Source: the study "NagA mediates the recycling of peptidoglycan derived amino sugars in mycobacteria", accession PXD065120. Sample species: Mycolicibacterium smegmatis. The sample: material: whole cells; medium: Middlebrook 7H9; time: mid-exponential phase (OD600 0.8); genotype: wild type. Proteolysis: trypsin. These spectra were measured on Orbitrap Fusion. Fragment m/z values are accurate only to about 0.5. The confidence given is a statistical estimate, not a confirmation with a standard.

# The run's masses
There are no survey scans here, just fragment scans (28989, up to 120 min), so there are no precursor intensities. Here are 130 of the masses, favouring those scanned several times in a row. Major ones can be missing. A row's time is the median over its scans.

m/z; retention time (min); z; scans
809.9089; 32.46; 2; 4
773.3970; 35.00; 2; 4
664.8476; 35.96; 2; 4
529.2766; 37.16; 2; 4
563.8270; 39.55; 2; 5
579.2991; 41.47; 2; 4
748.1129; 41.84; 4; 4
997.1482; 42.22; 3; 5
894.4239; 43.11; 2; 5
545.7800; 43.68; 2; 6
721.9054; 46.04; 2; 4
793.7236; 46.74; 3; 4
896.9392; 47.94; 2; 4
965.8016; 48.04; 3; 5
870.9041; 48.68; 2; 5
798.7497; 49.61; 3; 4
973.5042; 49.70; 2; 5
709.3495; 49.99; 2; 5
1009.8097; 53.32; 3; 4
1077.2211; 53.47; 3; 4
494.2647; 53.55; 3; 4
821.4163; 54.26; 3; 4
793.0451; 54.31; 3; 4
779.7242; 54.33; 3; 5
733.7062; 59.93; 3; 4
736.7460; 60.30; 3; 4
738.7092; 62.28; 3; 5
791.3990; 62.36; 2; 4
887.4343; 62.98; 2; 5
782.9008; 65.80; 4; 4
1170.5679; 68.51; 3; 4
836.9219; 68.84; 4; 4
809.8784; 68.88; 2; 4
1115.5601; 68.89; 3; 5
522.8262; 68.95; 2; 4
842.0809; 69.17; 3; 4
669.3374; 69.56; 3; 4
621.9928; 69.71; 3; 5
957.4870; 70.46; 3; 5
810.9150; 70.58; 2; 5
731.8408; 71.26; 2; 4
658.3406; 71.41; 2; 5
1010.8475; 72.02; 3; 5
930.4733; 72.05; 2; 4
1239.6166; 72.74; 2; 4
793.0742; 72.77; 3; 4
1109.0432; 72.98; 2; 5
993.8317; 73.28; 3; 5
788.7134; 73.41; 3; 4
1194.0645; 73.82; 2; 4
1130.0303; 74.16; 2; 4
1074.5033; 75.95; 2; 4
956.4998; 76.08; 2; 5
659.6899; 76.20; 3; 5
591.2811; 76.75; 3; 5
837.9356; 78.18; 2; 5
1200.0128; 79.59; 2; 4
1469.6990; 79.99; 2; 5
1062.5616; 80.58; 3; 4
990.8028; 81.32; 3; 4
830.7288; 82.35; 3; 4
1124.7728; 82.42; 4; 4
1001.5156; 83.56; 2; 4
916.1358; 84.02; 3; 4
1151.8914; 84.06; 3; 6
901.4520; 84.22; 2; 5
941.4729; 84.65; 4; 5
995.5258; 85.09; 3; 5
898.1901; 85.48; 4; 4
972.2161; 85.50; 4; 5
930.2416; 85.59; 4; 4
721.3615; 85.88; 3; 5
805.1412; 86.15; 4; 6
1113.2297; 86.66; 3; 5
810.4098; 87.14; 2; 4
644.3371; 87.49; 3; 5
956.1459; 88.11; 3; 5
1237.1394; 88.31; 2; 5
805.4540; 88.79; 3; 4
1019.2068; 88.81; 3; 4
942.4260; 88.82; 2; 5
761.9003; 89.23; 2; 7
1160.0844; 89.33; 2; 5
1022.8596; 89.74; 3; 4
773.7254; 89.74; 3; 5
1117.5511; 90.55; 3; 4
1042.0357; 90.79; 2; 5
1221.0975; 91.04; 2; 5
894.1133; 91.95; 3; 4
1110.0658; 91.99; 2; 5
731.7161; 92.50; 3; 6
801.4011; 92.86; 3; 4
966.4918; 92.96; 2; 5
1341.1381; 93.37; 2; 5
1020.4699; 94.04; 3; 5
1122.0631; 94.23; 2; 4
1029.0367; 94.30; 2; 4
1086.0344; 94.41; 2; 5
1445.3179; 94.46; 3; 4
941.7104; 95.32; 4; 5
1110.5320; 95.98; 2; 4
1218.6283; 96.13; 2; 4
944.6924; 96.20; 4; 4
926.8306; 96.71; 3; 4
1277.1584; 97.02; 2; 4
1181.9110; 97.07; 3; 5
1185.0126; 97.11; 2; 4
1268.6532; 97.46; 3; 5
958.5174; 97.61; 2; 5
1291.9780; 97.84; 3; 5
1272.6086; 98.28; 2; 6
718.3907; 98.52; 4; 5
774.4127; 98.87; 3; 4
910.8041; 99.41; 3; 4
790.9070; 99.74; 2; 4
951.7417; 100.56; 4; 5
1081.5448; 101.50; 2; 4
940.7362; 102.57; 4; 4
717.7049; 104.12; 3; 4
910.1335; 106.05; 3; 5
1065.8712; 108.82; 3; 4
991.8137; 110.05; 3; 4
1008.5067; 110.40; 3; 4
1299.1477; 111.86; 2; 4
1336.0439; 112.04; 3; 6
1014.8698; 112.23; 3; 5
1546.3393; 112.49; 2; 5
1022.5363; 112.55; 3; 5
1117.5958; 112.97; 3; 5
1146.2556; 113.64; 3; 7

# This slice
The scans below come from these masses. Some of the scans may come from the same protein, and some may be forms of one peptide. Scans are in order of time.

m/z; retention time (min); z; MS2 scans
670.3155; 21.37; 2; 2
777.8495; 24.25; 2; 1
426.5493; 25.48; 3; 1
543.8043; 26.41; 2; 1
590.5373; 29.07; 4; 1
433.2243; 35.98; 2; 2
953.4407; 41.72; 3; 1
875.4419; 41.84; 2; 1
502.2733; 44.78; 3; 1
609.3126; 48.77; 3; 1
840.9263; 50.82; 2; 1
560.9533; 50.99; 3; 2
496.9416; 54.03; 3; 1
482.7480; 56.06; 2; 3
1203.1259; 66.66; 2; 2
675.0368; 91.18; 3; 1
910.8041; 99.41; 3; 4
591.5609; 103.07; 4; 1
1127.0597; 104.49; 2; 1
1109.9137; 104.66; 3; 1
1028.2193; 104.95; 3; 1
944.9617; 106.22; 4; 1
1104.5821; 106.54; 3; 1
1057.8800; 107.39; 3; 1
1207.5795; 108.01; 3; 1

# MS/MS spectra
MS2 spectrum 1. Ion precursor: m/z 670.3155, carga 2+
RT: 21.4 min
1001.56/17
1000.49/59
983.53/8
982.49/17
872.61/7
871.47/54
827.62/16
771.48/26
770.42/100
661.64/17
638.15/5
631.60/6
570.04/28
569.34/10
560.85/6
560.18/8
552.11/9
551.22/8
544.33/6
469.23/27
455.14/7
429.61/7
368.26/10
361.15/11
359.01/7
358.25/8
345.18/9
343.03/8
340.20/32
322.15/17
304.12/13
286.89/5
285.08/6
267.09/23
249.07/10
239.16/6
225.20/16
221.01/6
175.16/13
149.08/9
Hits:
1) DSHETPEQAAVR: firm, 99%
Marked peaks: [(175.16, "y1"), (322.15, "b3-H2O"), (340.20, "b3"), (345.18, "y3"), (469.23, "b4"), (544.33, "y5"), (552.11, "b5-H2O"), (569.34, "y10(2+)"), (661.64, "p-H2O(2+)"), (770.42, "y7"), (771.48, "y7 isotope"), (871.47, "y8"), (872.61, "y8 isotope"), (982.49, "y9-H2O"), (1000.49, "y9"), (1001.56, "y9 isotope")]

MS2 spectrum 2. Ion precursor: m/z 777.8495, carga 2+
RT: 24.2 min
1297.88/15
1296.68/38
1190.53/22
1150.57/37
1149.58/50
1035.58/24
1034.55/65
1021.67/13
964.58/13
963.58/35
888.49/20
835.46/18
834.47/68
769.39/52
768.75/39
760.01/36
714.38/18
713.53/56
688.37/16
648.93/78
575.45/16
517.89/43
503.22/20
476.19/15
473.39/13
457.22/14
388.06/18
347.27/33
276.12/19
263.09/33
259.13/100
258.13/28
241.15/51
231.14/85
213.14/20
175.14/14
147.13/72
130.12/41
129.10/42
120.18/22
Hits:
1) EEFDAETRTEAEK: firm, 99%
Marked peaks: [(120.18, "imm(F)"), (129.10, "y1-H2O"), (147.13, "y1"), (231.14, "a2"), (241.15, "b2-H2O"), (258.13, "y2-H2O"), (259.13, "b2"), (276.12, "y2"), (347.27, "y3"), (388.06, "b3-H2O"), (473.39, "y8-H2O(2+)"), (476.19, "y4"), (503.22, "b4-H2O"), (517.89, "y9(2+)"), (575.45, "y10(2+)"), (648.93, "y11(2+)"), (713.53, "y12(2+)"), (768.75, "p-H2O(2+)"), (834.47, "y7"), (835.46, "y7 isotope"), (963.58, "y8"), (964.58, "y8 isotope"), (1034.55, "y9"), (1035.58, "y9 isotope"), (1149.58, "y10"), (1150.57, "y10 isotope"), (1190.53, "b10-H2O"), (1296.68, "y11")]

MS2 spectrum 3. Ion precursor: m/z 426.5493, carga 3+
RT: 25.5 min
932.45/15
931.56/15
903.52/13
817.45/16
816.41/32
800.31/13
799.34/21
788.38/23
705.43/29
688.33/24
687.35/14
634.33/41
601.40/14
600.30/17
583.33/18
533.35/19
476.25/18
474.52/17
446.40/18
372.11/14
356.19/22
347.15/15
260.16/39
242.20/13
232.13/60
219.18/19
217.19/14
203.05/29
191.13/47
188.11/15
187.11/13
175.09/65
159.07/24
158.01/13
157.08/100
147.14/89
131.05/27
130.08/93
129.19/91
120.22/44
Hits:
1) QTTLSRDEEAK: fair, 65%
Marked peaks: [(129.19, "y1-H2O"), (147.14, "y1"), (347.15, "y3"), (474.52, "y8(2+)"), (476.25, "y4"), (687.35, "b6"), (931.56, "b8")]

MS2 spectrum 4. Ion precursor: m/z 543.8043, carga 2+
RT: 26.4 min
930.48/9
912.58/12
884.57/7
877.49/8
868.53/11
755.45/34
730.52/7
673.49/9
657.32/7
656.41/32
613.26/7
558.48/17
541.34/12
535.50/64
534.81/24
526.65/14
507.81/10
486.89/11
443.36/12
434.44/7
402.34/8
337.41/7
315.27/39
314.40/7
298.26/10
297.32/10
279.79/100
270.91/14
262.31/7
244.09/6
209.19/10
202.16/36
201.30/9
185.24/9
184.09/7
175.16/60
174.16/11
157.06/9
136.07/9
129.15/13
Hits:
1) NSLVDQVRR: firm, 99%
Marked peaks: [(174.16, "a2"), (175.16, "y1"), (184.09, "b2-H2O"), (185.24, "b2-NH3"), (202.16, "b2"), (279.79, "y4(2+)"), (297.32, "b3-H2O"), (314.40, "y2-NH3"), (315.27, "b3"), (337.41, "y5(2+)"), (434.44, "y7-H2O(2+)"), (443.36, "y7(2+)"), (486.89, "y8(2+)"), (534.81, "p-H2O(2+)"), (541.34, "y4-NH3"), (558.48, "y4"), (656.41, "y5-NH3"), (673.49, "y5"), (755.45, "y6-NH3"), (868.53, "y7-NH3"), (884.57, "a8"), (912.58, "b8")]

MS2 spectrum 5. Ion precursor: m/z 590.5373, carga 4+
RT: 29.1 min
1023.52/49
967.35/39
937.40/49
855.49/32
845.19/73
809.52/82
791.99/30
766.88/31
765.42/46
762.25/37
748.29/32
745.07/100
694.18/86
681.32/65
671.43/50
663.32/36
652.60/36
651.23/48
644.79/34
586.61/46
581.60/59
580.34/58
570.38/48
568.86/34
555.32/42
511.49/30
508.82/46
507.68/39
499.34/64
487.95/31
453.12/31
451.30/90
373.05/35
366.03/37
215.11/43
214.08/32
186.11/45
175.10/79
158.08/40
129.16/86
Hits:
1) KGQLDEAETEREHANAEYLR: firm, 99%
Marked peaks: [(175.10, "y1"), (186.11, "b2"), (451.30, "y3"), (580.34, "y4"), (651.23, "y5"), (671.43, "b6"), (694.18, "b12(2+) or y11(2+)"), (745.07, "y12(2+)"), (762.25, "b13(2+)"), (765.42, "y6"), (809.52, "y13(2+)"), (845.19, "y14(2+)"), (967.35, "y16(2+)"), (1023.52, "y17(2+)")]

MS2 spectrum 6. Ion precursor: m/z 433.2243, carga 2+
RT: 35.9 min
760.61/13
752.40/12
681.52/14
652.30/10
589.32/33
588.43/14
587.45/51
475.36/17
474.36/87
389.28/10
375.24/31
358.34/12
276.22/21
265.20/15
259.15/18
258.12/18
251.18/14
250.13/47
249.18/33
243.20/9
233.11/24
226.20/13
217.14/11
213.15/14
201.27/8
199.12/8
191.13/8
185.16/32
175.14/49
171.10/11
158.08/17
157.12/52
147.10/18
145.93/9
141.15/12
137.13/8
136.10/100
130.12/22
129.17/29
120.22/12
Hits:
1) LYDEAVR: tentative, 45%
2) LYDLGER: speculative, 25%
Different peptides fit this precursor.
Marked peaks (first sequence): [(136.10, "imm(Y)"), (157.12, "y1-H2O"), (175.14, "y1"), (249.18, "a2"), (259.15, "b2-H2O"), (474.36, "y4"), (475.36, "y4 isotope"), (589.32, "y5"), (752.40, "y6")]

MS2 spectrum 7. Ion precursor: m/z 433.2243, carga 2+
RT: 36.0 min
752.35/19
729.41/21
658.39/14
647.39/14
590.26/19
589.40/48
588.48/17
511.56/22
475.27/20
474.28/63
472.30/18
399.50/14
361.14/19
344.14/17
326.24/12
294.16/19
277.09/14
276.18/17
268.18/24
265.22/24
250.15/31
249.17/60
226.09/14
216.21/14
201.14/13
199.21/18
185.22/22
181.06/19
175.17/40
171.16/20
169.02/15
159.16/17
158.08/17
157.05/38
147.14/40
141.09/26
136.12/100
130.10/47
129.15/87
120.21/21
Hits:
1) LYDLGER: good, 95%
Marked peaks: [(136.12, "imm(Y)"), (157.05, "y1-H2O"), (175.17, "y1"), (249.17, "a2"), (344.14, "y3-NH3"), (361.14, "y3"), (474.28, "y4"), (475.27, "y4 isotope"), (589.40, "y5"), (590.26, "y5 isotope"), (752.35, "y6")]

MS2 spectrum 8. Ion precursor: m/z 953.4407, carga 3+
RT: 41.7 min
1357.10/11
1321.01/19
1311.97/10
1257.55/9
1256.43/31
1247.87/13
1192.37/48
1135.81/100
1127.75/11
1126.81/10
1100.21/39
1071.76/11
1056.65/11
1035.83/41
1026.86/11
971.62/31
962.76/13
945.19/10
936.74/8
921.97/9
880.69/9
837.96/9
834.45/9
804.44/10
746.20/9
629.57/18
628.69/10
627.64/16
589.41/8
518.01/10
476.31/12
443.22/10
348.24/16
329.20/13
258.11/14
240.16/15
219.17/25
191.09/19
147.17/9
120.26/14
Compared with scan 2, the neutral mass is about 1303.62 Da heavier. Recurring here: that scan's y1, y7 and y9(2+).
Hits:
1) FAEQLAEQGSSREEFDAETRTEAEK: firm, 99%
Marked peaks: [(120.26, "imm(F)"), (147.17, "y1"), (191.09, "a2"), (219.17, "b2"), (258.11, "y2-H2O"), (329.20, "y3-H2O"), (348.24, "b3"), (476.31, "y4 or b4"), (518.01, "y9(2+)"), (589.41, "b5"), (834.45, "y7"), (837.96, "y22(3+)"), (971.62, "y17(2+)"), (1035.83, "y18(2+)"), (1100.21, "y19(2+)"), (1126.81, "y20-H2O(2+)"), (1135.81, "y20(2+)"), (1192.37, "y21(2+) or b21(2+)"), (1256.43, "y22(2+)"), (1321.01, "y23(2+)"), (1357.10, "b24(2+)")]

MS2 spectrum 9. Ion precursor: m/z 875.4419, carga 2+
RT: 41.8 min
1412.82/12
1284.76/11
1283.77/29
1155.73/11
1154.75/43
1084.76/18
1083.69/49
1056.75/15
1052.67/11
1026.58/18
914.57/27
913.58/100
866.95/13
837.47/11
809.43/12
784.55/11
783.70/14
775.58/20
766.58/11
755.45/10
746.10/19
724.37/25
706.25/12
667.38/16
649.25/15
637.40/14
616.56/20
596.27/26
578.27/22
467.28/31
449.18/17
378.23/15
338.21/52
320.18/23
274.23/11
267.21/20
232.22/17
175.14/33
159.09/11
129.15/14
Hits:
1) EAHEEAGLPAEQLTVR: firm, 99%
Marked peaks: [(175.14, "y1"), (274.23, "y2"), (320.18, "b3-H2O"), (338.21, "b3"), (449.18, "b4-H2O"), (467.28, "b4"), (578.27, "b5-H2O"), (596.27, "b5"), (616.56, "y5"), (649.25, "b6-H2O"), (667.38, "b6"), (724.37, "b7"), (766.58, "y14-H2O(2+)"), (775.58, "y14(2+)"), (809.43, "a8"), (837.47, "b8"), (913.58, "y8"), (914.57, "y8 isotope"), (1026.58, "y9"), (1083.69, "y10"), (1084.76, "y10 isotope"), (1154.75, "y11"), (1155.73, "y11 isotope"), (1283.77, "y12"), (1284.76, "y12 isotope"), (1412.82, "y13")]

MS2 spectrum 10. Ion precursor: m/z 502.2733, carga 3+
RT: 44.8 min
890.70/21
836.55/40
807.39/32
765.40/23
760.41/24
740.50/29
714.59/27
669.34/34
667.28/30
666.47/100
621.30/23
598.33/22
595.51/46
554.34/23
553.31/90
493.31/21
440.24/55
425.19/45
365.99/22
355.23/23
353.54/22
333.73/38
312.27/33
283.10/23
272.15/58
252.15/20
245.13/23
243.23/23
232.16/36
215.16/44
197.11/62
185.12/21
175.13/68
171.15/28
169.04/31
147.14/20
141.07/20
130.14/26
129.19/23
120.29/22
Hits:
1) APM(ox)PGGAAAVLLQHR: firm, 99%
Marked peaks: [(141.07, "a2"), (169.04, "b2"), (175.13, "y1"), (312.27, "y2"), (333.73, "y5(2+)"), (440.24, "y3"), (553.31, "y4"), (554.34, "y4 isotope"), (595.51, "y12(2+)"), (598.33, "b7"), (666.47, "y5"), (667.28, "y5 isotope"), (669.34, "b8"), (740.50, "b9"), (765.40, "y6"), (836.55, "y7")]

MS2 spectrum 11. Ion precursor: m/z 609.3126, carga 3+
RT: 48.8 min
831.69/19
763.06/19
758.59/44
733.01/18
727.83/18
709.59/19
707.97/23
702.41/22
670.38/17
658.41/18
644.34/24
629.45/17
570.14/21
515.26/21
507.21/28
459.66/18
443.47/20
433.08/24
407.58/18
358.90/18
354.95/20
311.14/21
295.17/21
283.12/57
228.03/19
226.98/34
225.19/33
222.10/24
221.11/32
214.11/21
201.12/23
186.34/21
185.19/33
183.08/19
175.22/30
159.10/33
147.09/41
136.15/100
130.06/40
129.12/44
Hits:
1) YFTATGRPTGEWAAAVK: good, 90%
Marked peaks: [(129.12, "y1-H2O"), (136.15, "imm(Y)"), (147.09, "y1"), (159.10, "imm(W)"), (283.12, "a2"), (311.14, "b2"), (515.26, "y10(2+)"), (707.97, "y14(2+)"), (758.59, "y15(2+)")]

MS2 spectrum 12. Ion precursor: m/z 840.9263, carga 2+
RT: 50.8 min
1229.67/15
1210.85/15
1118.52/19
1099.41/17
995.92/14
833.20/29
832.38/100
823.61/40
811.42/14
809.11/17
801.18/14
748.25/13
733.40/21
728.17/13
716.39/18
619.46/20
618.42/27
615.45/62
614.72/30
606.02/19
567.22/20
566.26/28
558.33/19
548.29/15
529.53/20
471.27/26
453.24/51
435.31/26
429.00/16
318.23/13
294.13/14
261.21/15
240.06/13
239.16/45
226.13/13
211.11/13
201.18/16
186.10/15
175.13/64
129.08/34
Hits:
1) HTVDLPGIDDTWRR: firm, 99%
Marked peaks: [(175.13, "y1"), (211.11, "a2"), (239.16, "b2"), (435.31, "b4-H2O"), (453.24, "b4"), (548.29, "b5-H2O"), (558.33, "y9(2+)"), (566.26, "b5"), (606.02, "y10-H2O(2+)"), (614.72, "y10(2+)"), (618.42, "y4"), (716.39, "y5-NH3"), (733.40, "y5"), (832.38, "p-H2O(2+)")]

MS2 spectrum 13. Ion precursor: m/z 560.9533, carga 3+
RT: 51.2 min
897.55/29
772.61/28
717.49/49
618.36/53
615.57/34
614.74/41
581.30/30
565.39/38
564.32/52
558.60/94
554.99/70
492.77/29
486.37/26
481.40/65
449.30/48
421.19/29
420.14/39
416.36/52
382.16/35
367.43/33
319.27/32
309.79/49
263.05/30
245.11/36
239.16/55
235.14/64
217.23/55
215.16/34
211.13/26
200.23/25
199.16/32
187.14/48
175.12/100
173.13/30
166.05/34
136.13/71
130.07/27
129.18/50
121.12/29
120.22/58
The same neutral mass as scan 12, in a different charge state and at about the same time. The peaks in common include scan 12's b2, y1, y4, y9(2+) and y10(2+).
Hits:
1) HTVDLPGIDDTWRR: firm, 99%
Marked peaks: [(120.22, "b2(2+)"), (175.12, "y1"), (211.13, "a2"), (239.16, "b2"), (367.43, "y5(2+)"), (481.40, "y7(2+)"), (554.99, "p-H2O(3+)"), (558.60, "y9(2+)"), (614.74, "y10(2+)"), (618.36, "y4"), (772.61, "y13(2+)")]

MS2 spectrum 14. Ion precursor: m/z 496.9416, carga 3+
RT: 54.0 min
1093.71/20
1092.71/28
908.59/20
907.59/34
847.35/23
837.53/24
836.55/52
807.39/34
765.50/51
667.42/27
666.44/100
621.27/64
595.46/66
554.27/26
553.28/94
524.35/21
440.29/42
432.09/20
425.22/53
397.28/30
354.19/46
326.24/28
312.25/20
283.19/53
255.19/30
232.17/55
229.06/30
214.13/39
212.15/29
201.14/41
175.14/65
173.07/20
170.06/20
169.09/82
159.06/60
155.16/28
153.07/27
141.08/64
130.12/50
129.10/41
Relative to scan 10, the neutral mass is about 16.00 Da lighter. The peaks in common include scan 10's y1, y2, y3, y4, y5, y6, y7 and y12(2+).
Hits:
1) APMPGGAAAVLLQHR: firm, 99%
Marked peaks: [(141.08, "a2"), (169.09, "b2"), (175.14, "y1"), (312.25, "y2"), (397.28, "b4"), (440.29, "y3"), (553.28, "y4"), (554.27, "y4 isotope"), (595.46, "y12(2+)"), (666.44, "y5"), (667.42, "y5 isotope"), (765.50, "y6"), (836.55, "y7"), (837.53, "y7 isotope"), (907.59, "y8"), (908.59, "y8 isotope"), (1092.71, "y11"), (1093.71, "y11 isotope")]

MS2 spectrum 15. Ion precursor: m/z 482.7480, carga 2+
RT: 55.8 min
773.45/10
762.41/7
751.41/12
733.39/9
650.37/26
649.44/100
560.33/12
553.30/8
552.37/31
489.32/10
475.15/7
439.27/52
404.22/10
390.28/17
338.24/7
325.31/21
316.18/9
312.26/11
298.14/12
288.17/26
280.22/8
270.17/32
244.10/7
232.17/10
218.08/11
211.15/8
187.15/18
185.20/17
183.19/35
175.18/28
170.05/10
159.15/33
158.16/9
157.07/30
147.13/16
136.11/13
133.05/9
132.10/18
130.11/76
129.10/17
Hits:
1) EWPITYR: firm, 99%
Marked peaks: [(136.11, "imm(Y)"), (157.07, "y1-H2O"), (159.15, "imm(W)"), (175.18, "y1"), (288.17, "a2"), (298.14, "b2-H2O"), (316.18, "b2"), (325.31, "y5(2+)"), (338.24, "y2"), (439.27, "y3"), (552.37, "y4"), (553.30, "y4 isotope"), (649.44, "y5"), (650.37, "y5 isotope"), (762.41, "a6")]

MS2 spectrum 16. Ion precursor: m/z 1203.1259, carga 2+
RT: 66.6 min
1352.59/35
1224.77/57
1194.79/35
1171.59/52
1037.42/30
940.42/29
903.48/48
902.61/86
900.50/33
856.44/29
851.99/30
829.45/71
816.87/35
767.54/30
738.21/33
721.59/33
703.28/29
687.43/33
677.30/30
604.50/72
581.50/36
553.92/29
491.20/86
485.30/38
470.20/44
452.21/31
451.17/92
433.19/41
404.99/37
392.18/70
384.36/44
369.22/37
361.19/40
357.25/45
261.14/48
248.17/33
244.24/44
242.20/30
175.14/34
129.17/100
Hits:
1) YSEAVSTSDLKPLGQPEIEITK: good, 90%
2) KDGTITAGSASQISDGAAAVIVMNK: speculative, 5%
Different peptides fit this precursor.
Marked peaks (first sequence): [(129.17, "y1-H2O"), (248.17, "y2"), (361.19, "y3"), (433.19, "b4-H2O"), (451.17, "b4"), (452.21, "b4 isotope"), (738.21, "b7"), (829.45, "y7"), (940.42, "b9"), (1224.77, "y11"), (1352.59, "y12")]

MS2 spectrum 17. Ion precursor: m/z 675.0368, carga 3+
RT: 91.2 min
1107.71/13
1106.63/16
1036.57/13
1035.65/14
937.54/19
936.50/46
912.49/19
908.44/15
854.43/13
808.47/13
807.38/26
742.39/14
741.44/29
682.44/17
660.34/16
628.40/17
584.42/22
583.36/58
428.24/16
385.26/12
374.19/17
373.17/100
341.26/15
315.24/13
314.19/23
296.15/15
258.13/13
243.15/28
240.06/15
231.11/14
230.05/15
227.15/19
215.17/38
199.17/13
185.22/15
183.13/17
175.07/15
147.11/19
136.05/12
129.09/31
Hits:
1) DKAIEALLEQTEVPLPEK: firm, 99%
Marked peaks: [(129.09, "y1-H2O"), (147.11, "y1"), (227.15, "b2-NH3"), (258.13, "y2-H2O"), (373.17, "y3"), (374.19, "y3 isotope"), (428.24, "b4"), (583.36, "y5"), (584.42, "y5 isotope"), (628.40, "b6"), (682.44, "y6"), (741.44, "b7"), (742.39, "b7 isotope"), (854.43, "b8"), (912.49, "y8")]

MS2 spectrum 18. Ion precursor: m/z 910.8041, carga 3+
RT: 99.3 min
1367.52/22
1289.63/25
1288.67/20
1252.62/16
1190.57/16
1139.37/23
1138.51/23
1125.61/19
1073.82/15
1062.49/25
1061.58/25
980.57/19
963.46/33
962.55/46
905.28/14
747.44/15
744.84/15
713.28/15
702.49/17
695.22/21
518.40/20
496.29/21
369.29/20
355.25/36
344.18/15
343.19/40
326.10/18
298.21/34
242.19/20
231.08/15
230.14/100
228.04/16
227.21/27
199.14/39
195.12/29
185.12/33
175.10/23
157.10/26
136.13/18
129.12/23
Hits:
1) TQLLMDAVADKLEIQVSQNDLTER: good, 90%
Marked peaks: [(157.10, "y1-H2O"), (175.10, "y1"), (230.14, "b2"), (343.19, "b3"), (518.40, "y4"), (702.49, "b6"), (747.44, "y6"), (962.55, "y8"), (963.46, "y8 isotope"), (1061.58, "y9"), (1138.51, "y20(2+)")]

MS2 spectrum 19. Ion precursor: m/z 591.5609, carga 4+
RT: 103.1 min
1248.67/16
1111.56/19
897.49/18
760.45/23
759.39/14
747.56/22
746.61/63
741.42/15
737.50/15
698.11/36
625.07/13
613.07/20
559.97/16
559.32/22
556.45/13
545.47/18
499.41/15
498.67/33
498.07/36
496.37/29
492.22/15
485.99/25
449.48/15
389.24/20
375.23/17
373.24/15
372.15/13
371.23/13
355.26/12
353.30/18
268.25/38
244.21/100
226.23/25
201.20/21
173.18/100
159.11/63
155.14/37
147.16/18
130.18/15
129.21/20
Hits:
1) SIWSDLGLPGLIDVHTHFMPK: firm, 99%
Marked peaks: [(129.21, "y1-H2O"), (147.16, "y1"), (159.11, "imm(W)"), (173.18, "a2"), (201.20, "b2"), (226.23, "y2-H2O"), (244.21, "y2"), (375.23, "y3"), (449.48, "y7(2+)"), (498.07, "y13(3+)"), (556.45, "y9(2+)"), (613.07, "y10(2+)"), (698.11, "y12(2+)"), (737.50, "y13-H2O(2+)"), (741.42, "b7-H2O"), (746.61, "y13(2+)"), (759.39, "b7"), (760.45, "y6"), (897.49, "y7"), (1111.56, "y9")]

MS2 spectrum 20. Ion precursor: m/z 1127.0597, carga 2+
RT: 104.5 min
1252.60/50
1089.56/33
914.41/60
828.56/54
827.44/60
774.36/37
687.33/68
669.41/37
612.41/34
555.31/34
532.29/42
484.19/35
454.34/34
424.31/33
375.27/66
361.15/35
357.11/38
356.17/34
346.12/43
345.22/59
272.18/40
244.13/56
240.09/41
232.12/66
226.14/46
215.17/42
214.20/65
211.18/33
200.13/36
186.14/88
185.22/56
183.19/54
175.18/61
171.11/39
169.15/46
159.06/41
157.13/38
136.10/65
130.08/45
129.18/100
Hits:
1) NVMDKVWQYFDSQGPLIGR: firm, 99%
Marked peaks: [(136.10, "imm(Y)"), (157.13, "y1-H2O"), (159.06, "imm(W)"), (175.18, "y1"), (186.14, "a2"), (214.20, "b2"), (232.12, "y2"), (345.22, "y3"), (555.31, "y5"), (612.41, "y6"), (669.41, "b6-H2O"), (687.33, "b6"), (827.44, "y8"), (1089.56, "y10"), (1252.60, "y11")]

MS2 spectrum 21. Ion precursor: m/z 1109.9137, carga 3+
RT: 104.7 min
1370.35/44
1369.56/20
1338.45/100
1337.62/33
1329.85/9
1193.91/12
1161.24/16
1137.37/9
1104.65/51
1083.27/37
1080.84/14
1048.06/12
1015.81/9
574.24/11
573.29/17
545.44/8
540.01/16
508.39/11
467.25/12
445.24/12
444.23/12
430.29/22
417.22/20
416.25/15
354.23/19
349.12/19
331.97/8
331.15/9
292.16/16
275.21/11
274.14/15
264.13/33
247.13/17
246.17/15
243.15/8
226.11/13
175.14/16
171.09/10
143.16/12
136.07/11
Hits:
1) QYGLEPQQLIQILQQNNQLPAM(ox)FADVRR: good, 90%
Marked peaks: [(136.07, "imm(Y)"), (175.14, "y1"), (264.13, "a2"), (274.14, "b2-H2O"), (292.16, "b2"), (331.15, "y2 or b3-H2O"), (349.12, "b3"), (430.29, "y3"), (444.23, "b4-H2O"), (540.01, "y9(2+)"), (545.44, "y4"), (573.29, "b5-H2O"), (1015.81, "y17(2+)"), (1369.56, "y23(2+)")]

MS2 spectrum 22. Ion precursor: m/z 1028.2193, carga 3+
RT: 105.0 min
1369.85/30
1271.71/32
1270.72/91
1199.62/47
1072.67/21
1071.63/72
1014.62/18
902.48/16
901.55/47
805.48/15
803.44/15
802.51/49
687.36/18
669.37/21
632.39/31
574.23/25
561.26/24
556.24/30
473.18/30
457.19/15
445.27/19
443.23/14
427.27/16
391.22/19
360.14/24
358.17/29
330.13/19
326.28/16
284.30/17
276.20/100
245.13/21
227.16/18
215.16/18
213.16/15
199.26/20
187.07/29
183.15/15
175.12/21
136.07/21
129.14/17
Hits:
1) REGDLGSILRWFVAGTLGVGPVENALAER: fair, 75%
Marked peaks: [(129.14, "a1"), (175.12, "y1"), (326.28, "b3-NH3"), (358.17, "b7(2+) or y3-NH3"), (687.36, "a7"), (802.51, "y7"), (803.44, "y7 isotope"), (901.55, "y8"), (902.48, "y8 isotope"), (1014.62, "b19(2+)"), (1071.63, "y20(2+)")]

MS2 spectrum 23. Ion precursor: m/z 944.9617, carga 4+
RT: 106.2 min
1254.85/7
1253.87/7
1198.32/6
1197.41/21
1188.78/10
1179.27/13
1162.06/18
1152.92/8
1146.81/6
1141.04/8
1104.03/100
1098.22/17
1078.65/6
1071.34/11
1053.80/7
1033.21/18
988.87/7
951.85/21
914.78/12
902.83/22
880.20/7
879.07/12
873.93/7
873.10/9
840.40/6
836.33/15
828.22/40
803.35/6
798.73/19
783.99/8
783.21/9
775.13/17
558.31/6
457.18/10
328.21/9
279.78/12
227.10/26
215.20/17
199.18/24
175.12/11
Against scan 4, this peptide measures about 2690.22 Da heavier. Shared peaks include scan 4's y1, y4 and y4(2+).
Hits:
1) ELPEPDDEFAQLASEYDTIEELRNSLVDQVRR: firm, 99%
Marked peaks: [(175.12, "y1"), (215.20, "a2"), (279.78, "y4(2+)"), (558.31, "y4"), (775.13, "y19(3+)"), (798.73, "y20(3+)"), (836.33, "y21(3+) or b15(2+)"), (879.07, "y22(3+)"), (902.83, "y23(3+)"), (914.78, "y15(2+)"), (951.85, "y24(3+)"), (1033.21, "y26(3+)"), (1053.80, "y17(2+)"), (1071.34, "y27(3+)"), (1104.03, "y28(3+)"), (1162.06, "y19(2+)"), (1179.27, "y30(3+)"), (1197.41, "y20(2+)"), (1253.87, "y21(2+)")]

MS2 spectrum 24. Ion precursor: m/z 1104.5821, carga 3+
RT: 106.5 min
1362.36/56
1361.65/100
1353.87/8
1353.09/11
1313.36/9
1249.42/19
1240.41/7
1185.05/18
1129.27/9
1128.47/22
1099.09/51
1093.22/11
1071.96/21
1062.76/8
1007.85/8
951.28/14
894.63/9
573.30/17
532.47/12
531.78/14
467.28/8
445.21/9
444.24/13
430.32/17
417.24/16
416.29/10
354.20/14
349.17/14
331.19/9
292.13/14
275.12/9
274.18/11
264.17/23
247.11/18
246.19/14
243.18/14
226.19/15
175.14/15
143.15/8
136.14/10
Relative to scan 21, this peptide measures about 15.99 Da lighter. Recurring here: scan 21's b2, b3, y1 and y3. Shifted by that mass, divided by the ion's charge: that scan's y9(2+) to 531.78, y23(2+) to 1361.65.
Hits:
1) QYGLEPQQLIQILQQNNQLPAMFADVRR: good, 90%
Marked peaks: [(136.14, "imm(Y)"), (175.14, "y1"), (264.17, "a2"), (274.18, "b2-H2O"), (292.13, "b2"), (331.19, "y2"), (349.17, "b3"), (430.32, "y3"), (444.24, "b4-H2O"), (531.78, "y9(2+)"), (573.30, "b5-H2O"), (894.63, "y15(2+) or y7"), (951.28, "y16(2+)"), (1007.85, "y17(2+) or y26(3+)"), (1071.96, "y18(2+)"), (1128.47, "y19(2+)"), (1185.05, "y20(2+)"), (1361.65, "y23(2+)")]

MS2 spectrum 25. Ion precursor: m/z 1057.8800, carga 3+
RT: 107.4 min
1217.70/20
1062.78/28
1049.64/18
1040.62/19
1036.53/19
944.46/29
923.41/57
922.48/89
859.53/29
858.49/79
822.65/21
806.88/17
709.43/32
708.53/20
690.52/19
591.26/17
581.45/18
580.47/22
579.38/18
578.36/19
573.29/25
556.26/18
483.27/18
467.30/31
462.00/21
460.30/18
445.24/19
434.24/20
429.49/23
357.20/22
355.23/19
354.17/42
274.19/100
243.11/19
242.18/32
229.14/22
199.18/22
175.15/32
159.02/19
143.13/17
Relative to scan 21, this peptide measures about 156.10 Da lighter. Shared peaks include scan 21's y1. Moved by the same mass, divided by the ion's charge: scan 21's y3 to 274.19 (y2 here), y9(2+) to 462.00 (y8(2+) here).
Hits:
1) QYGLEPQQLIQILQQNNQLPAM(ox)FADVR: good, 90%
Marked peaks: [(175.15, "y1"), (274.19, "y2"), (434.24, "a4"), (445.24, "b4-NH3"), (460.30, "y4"), (462.00, "y8(2+)"), (573.29, "b5-H2O"), (591.26, "b5"), (922.48, "y8"), (923.41, "y8 isotope"), (944.46, "b8"), (1040.62, "b9-NH3")]

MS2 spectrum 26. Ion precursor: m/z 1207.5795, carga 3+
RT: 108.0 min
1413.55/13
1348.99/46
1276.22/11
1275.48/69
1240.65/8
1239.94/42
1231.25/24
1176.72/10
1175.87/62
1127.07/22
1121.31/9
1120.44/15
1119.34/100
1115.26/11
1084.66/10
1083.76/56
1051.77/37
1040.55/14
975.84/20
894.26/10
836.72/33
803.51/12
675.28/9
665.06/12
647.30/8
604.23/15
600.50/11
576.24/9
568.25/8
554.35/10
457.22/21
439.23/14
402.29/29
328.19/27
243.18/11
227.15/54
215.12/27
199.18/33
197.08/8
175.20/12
Compared with scan 23, this peptide measures about 156.10 Da lighter. The peaks in common include that scan's y1. Moved by the same mass, divided by the ion's charge: that scan's y4 to 402.29 (y3 here), y19(2+) to 1083.76 (y18(2+) here), y20(2+) to 1119.34 (y19(2+) here), y21(2+) to 1175.87 (y20(2+) here), y28(3+) to 1051.77 (y27(3+) here).
Hits:
1) ELPEPDDEFAQLASEYDTIEELRNSLVDQVR: firm, 99%
Marked peaks: [(175.20, "y1"), (215.12, "a2"), (243.18, "b2"), (402.29, "y3"), (600.50, "y10(2+)"), (665.06, "y11(2+)"), (836.72, "b15(2+) or y14(2+)"), (894.26, "y15(2+)"), (975.84, "y16(2+) or b17(2+)"), (1051.77, "y27(3+)"), (1083.76, "y18(2+)"), (1119.34, "y19(2+)"), (1127.07, "y29(3+)"), (1175.87, "y20(2+)"), (1239.94, "y21(2+)"), (1275.48, "y22(2+)"), (1348.99, "y23(2+)"), (1413.55, "y24(2+)")]

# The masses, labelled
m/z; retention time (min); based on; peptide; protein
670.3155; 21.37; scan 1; DSHETPEQAAVR; mutT3
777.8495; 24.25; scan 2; EEFDAETRTEAEK; tig
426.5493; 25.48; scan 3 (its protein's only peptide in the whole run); QTTLSRDEEAK (uncertain); Tetratricopeptide repeat domain protein (A0QUN1), if the peptide is right (rests on one peptide)
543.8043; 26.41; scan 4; NSLVDQVRR; tig
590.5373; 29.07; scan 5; KGQLDEAETEREHANAEYLR; YhaN AAA domain-containing protein (A0R266)
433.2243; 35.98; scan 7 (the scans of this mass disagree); LYDLGER; Amidohydrolase 2 (I7FDU9)
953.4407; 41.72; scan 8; FAEQLAEQGSSREEFDAETRTEAEK; tig
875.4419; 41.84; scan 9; EAHEEAGLPAEQLTVR; mutT3
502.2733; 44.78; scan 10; APM(ox)PGGAAAVLLQHR; mutT3
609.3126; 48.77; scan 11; YFTATGRPTGEWAAAVK; YhaN AAA domain-containing protein (A0R266)
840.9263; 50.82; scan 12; HTVDLPGIDDTWRR; Amidohydrolase 2 (I7FDU9)
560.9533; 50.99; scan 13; HTVDLPGIDDTWRR; Amidohydrolase 2 (I7FDU9)
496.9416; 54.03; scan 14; APMPGGAAAVLLQHR; mutT3
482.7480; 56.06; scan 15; EWPITYR; Amidohydrolase 2 (I7FDU9)
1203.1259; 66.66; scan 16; YSEAVSTSDLKPLGQPEIEITK; tig
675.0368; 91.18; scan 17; DKAIEALLEQTEVPLPEK; tig
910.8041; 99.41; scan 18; TQLLMDAVADKLEIQVSQNDLTER; tig
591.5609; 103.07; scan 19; SIWSDLGLPGLIDVHTHFMPK; Amidohydrolase 2 (I7FDU9)
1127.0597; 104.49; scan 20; NVMDKVWQYFDSQGPLIGR; Amidohydrolase 2 (I7FDU9)
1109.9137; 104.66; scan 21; QYGLEPQQLIQILQQNNQLPAM(ox)FADVRR; tig
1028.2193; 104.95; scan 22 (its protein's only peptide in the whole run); REGDLGSILRWFVAGTLGVGPVENALAER (uncertain); Transcriptional regulator, CdaR family (I7G509), if the peptide is right (rests on one peptide)
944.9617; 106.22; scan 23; ELPEPDDEFAQLASEYDTIEELRNSLVDQVRR; tig
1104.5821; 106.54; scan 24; QYGLEPQQLIQILQQNNQLPAMFADVRR; tig
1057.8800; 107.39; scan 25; QYGLEPQQLIQILQQNNQLPAM(ox)FADVR; tig
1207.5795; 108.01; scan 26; ELPEPDDEFAQLASEYDTIEELRNSLVDQVR; tig

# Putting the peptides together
- Scans 1, 9, 10 and 14: 3 peptides of Mutator protein MutT3 (MutT/nudix family) (mutT3, I7FED3). These scans cover residues 30-44 and 62-89 of its 167 residues.
- Scans 2, 4, 8, 16, 17, 18, 21, 23, 24, 25 and 26: 10 peptides of Trigger factor (tig, A0R199). These scans cover residues 76-97, 241-272, 284-301, 325-349, 353-376 and 383-410 of its 469 residues.
- Scans 5 and 11: 2 peptides of YhaN AAA domain-containing protein (MSMEG_5002, A0R266). These scans cover residues 184-200 and 706-725 of its 877 residues.
- Scans 7, 12, 13, 15, 19 and 20: 5 peptides of Amidohydrolase 2 (MSMEI_0612, I7FDU9). These scans cover residues 10-56, 240-246 and 266-279 of its 295 residues.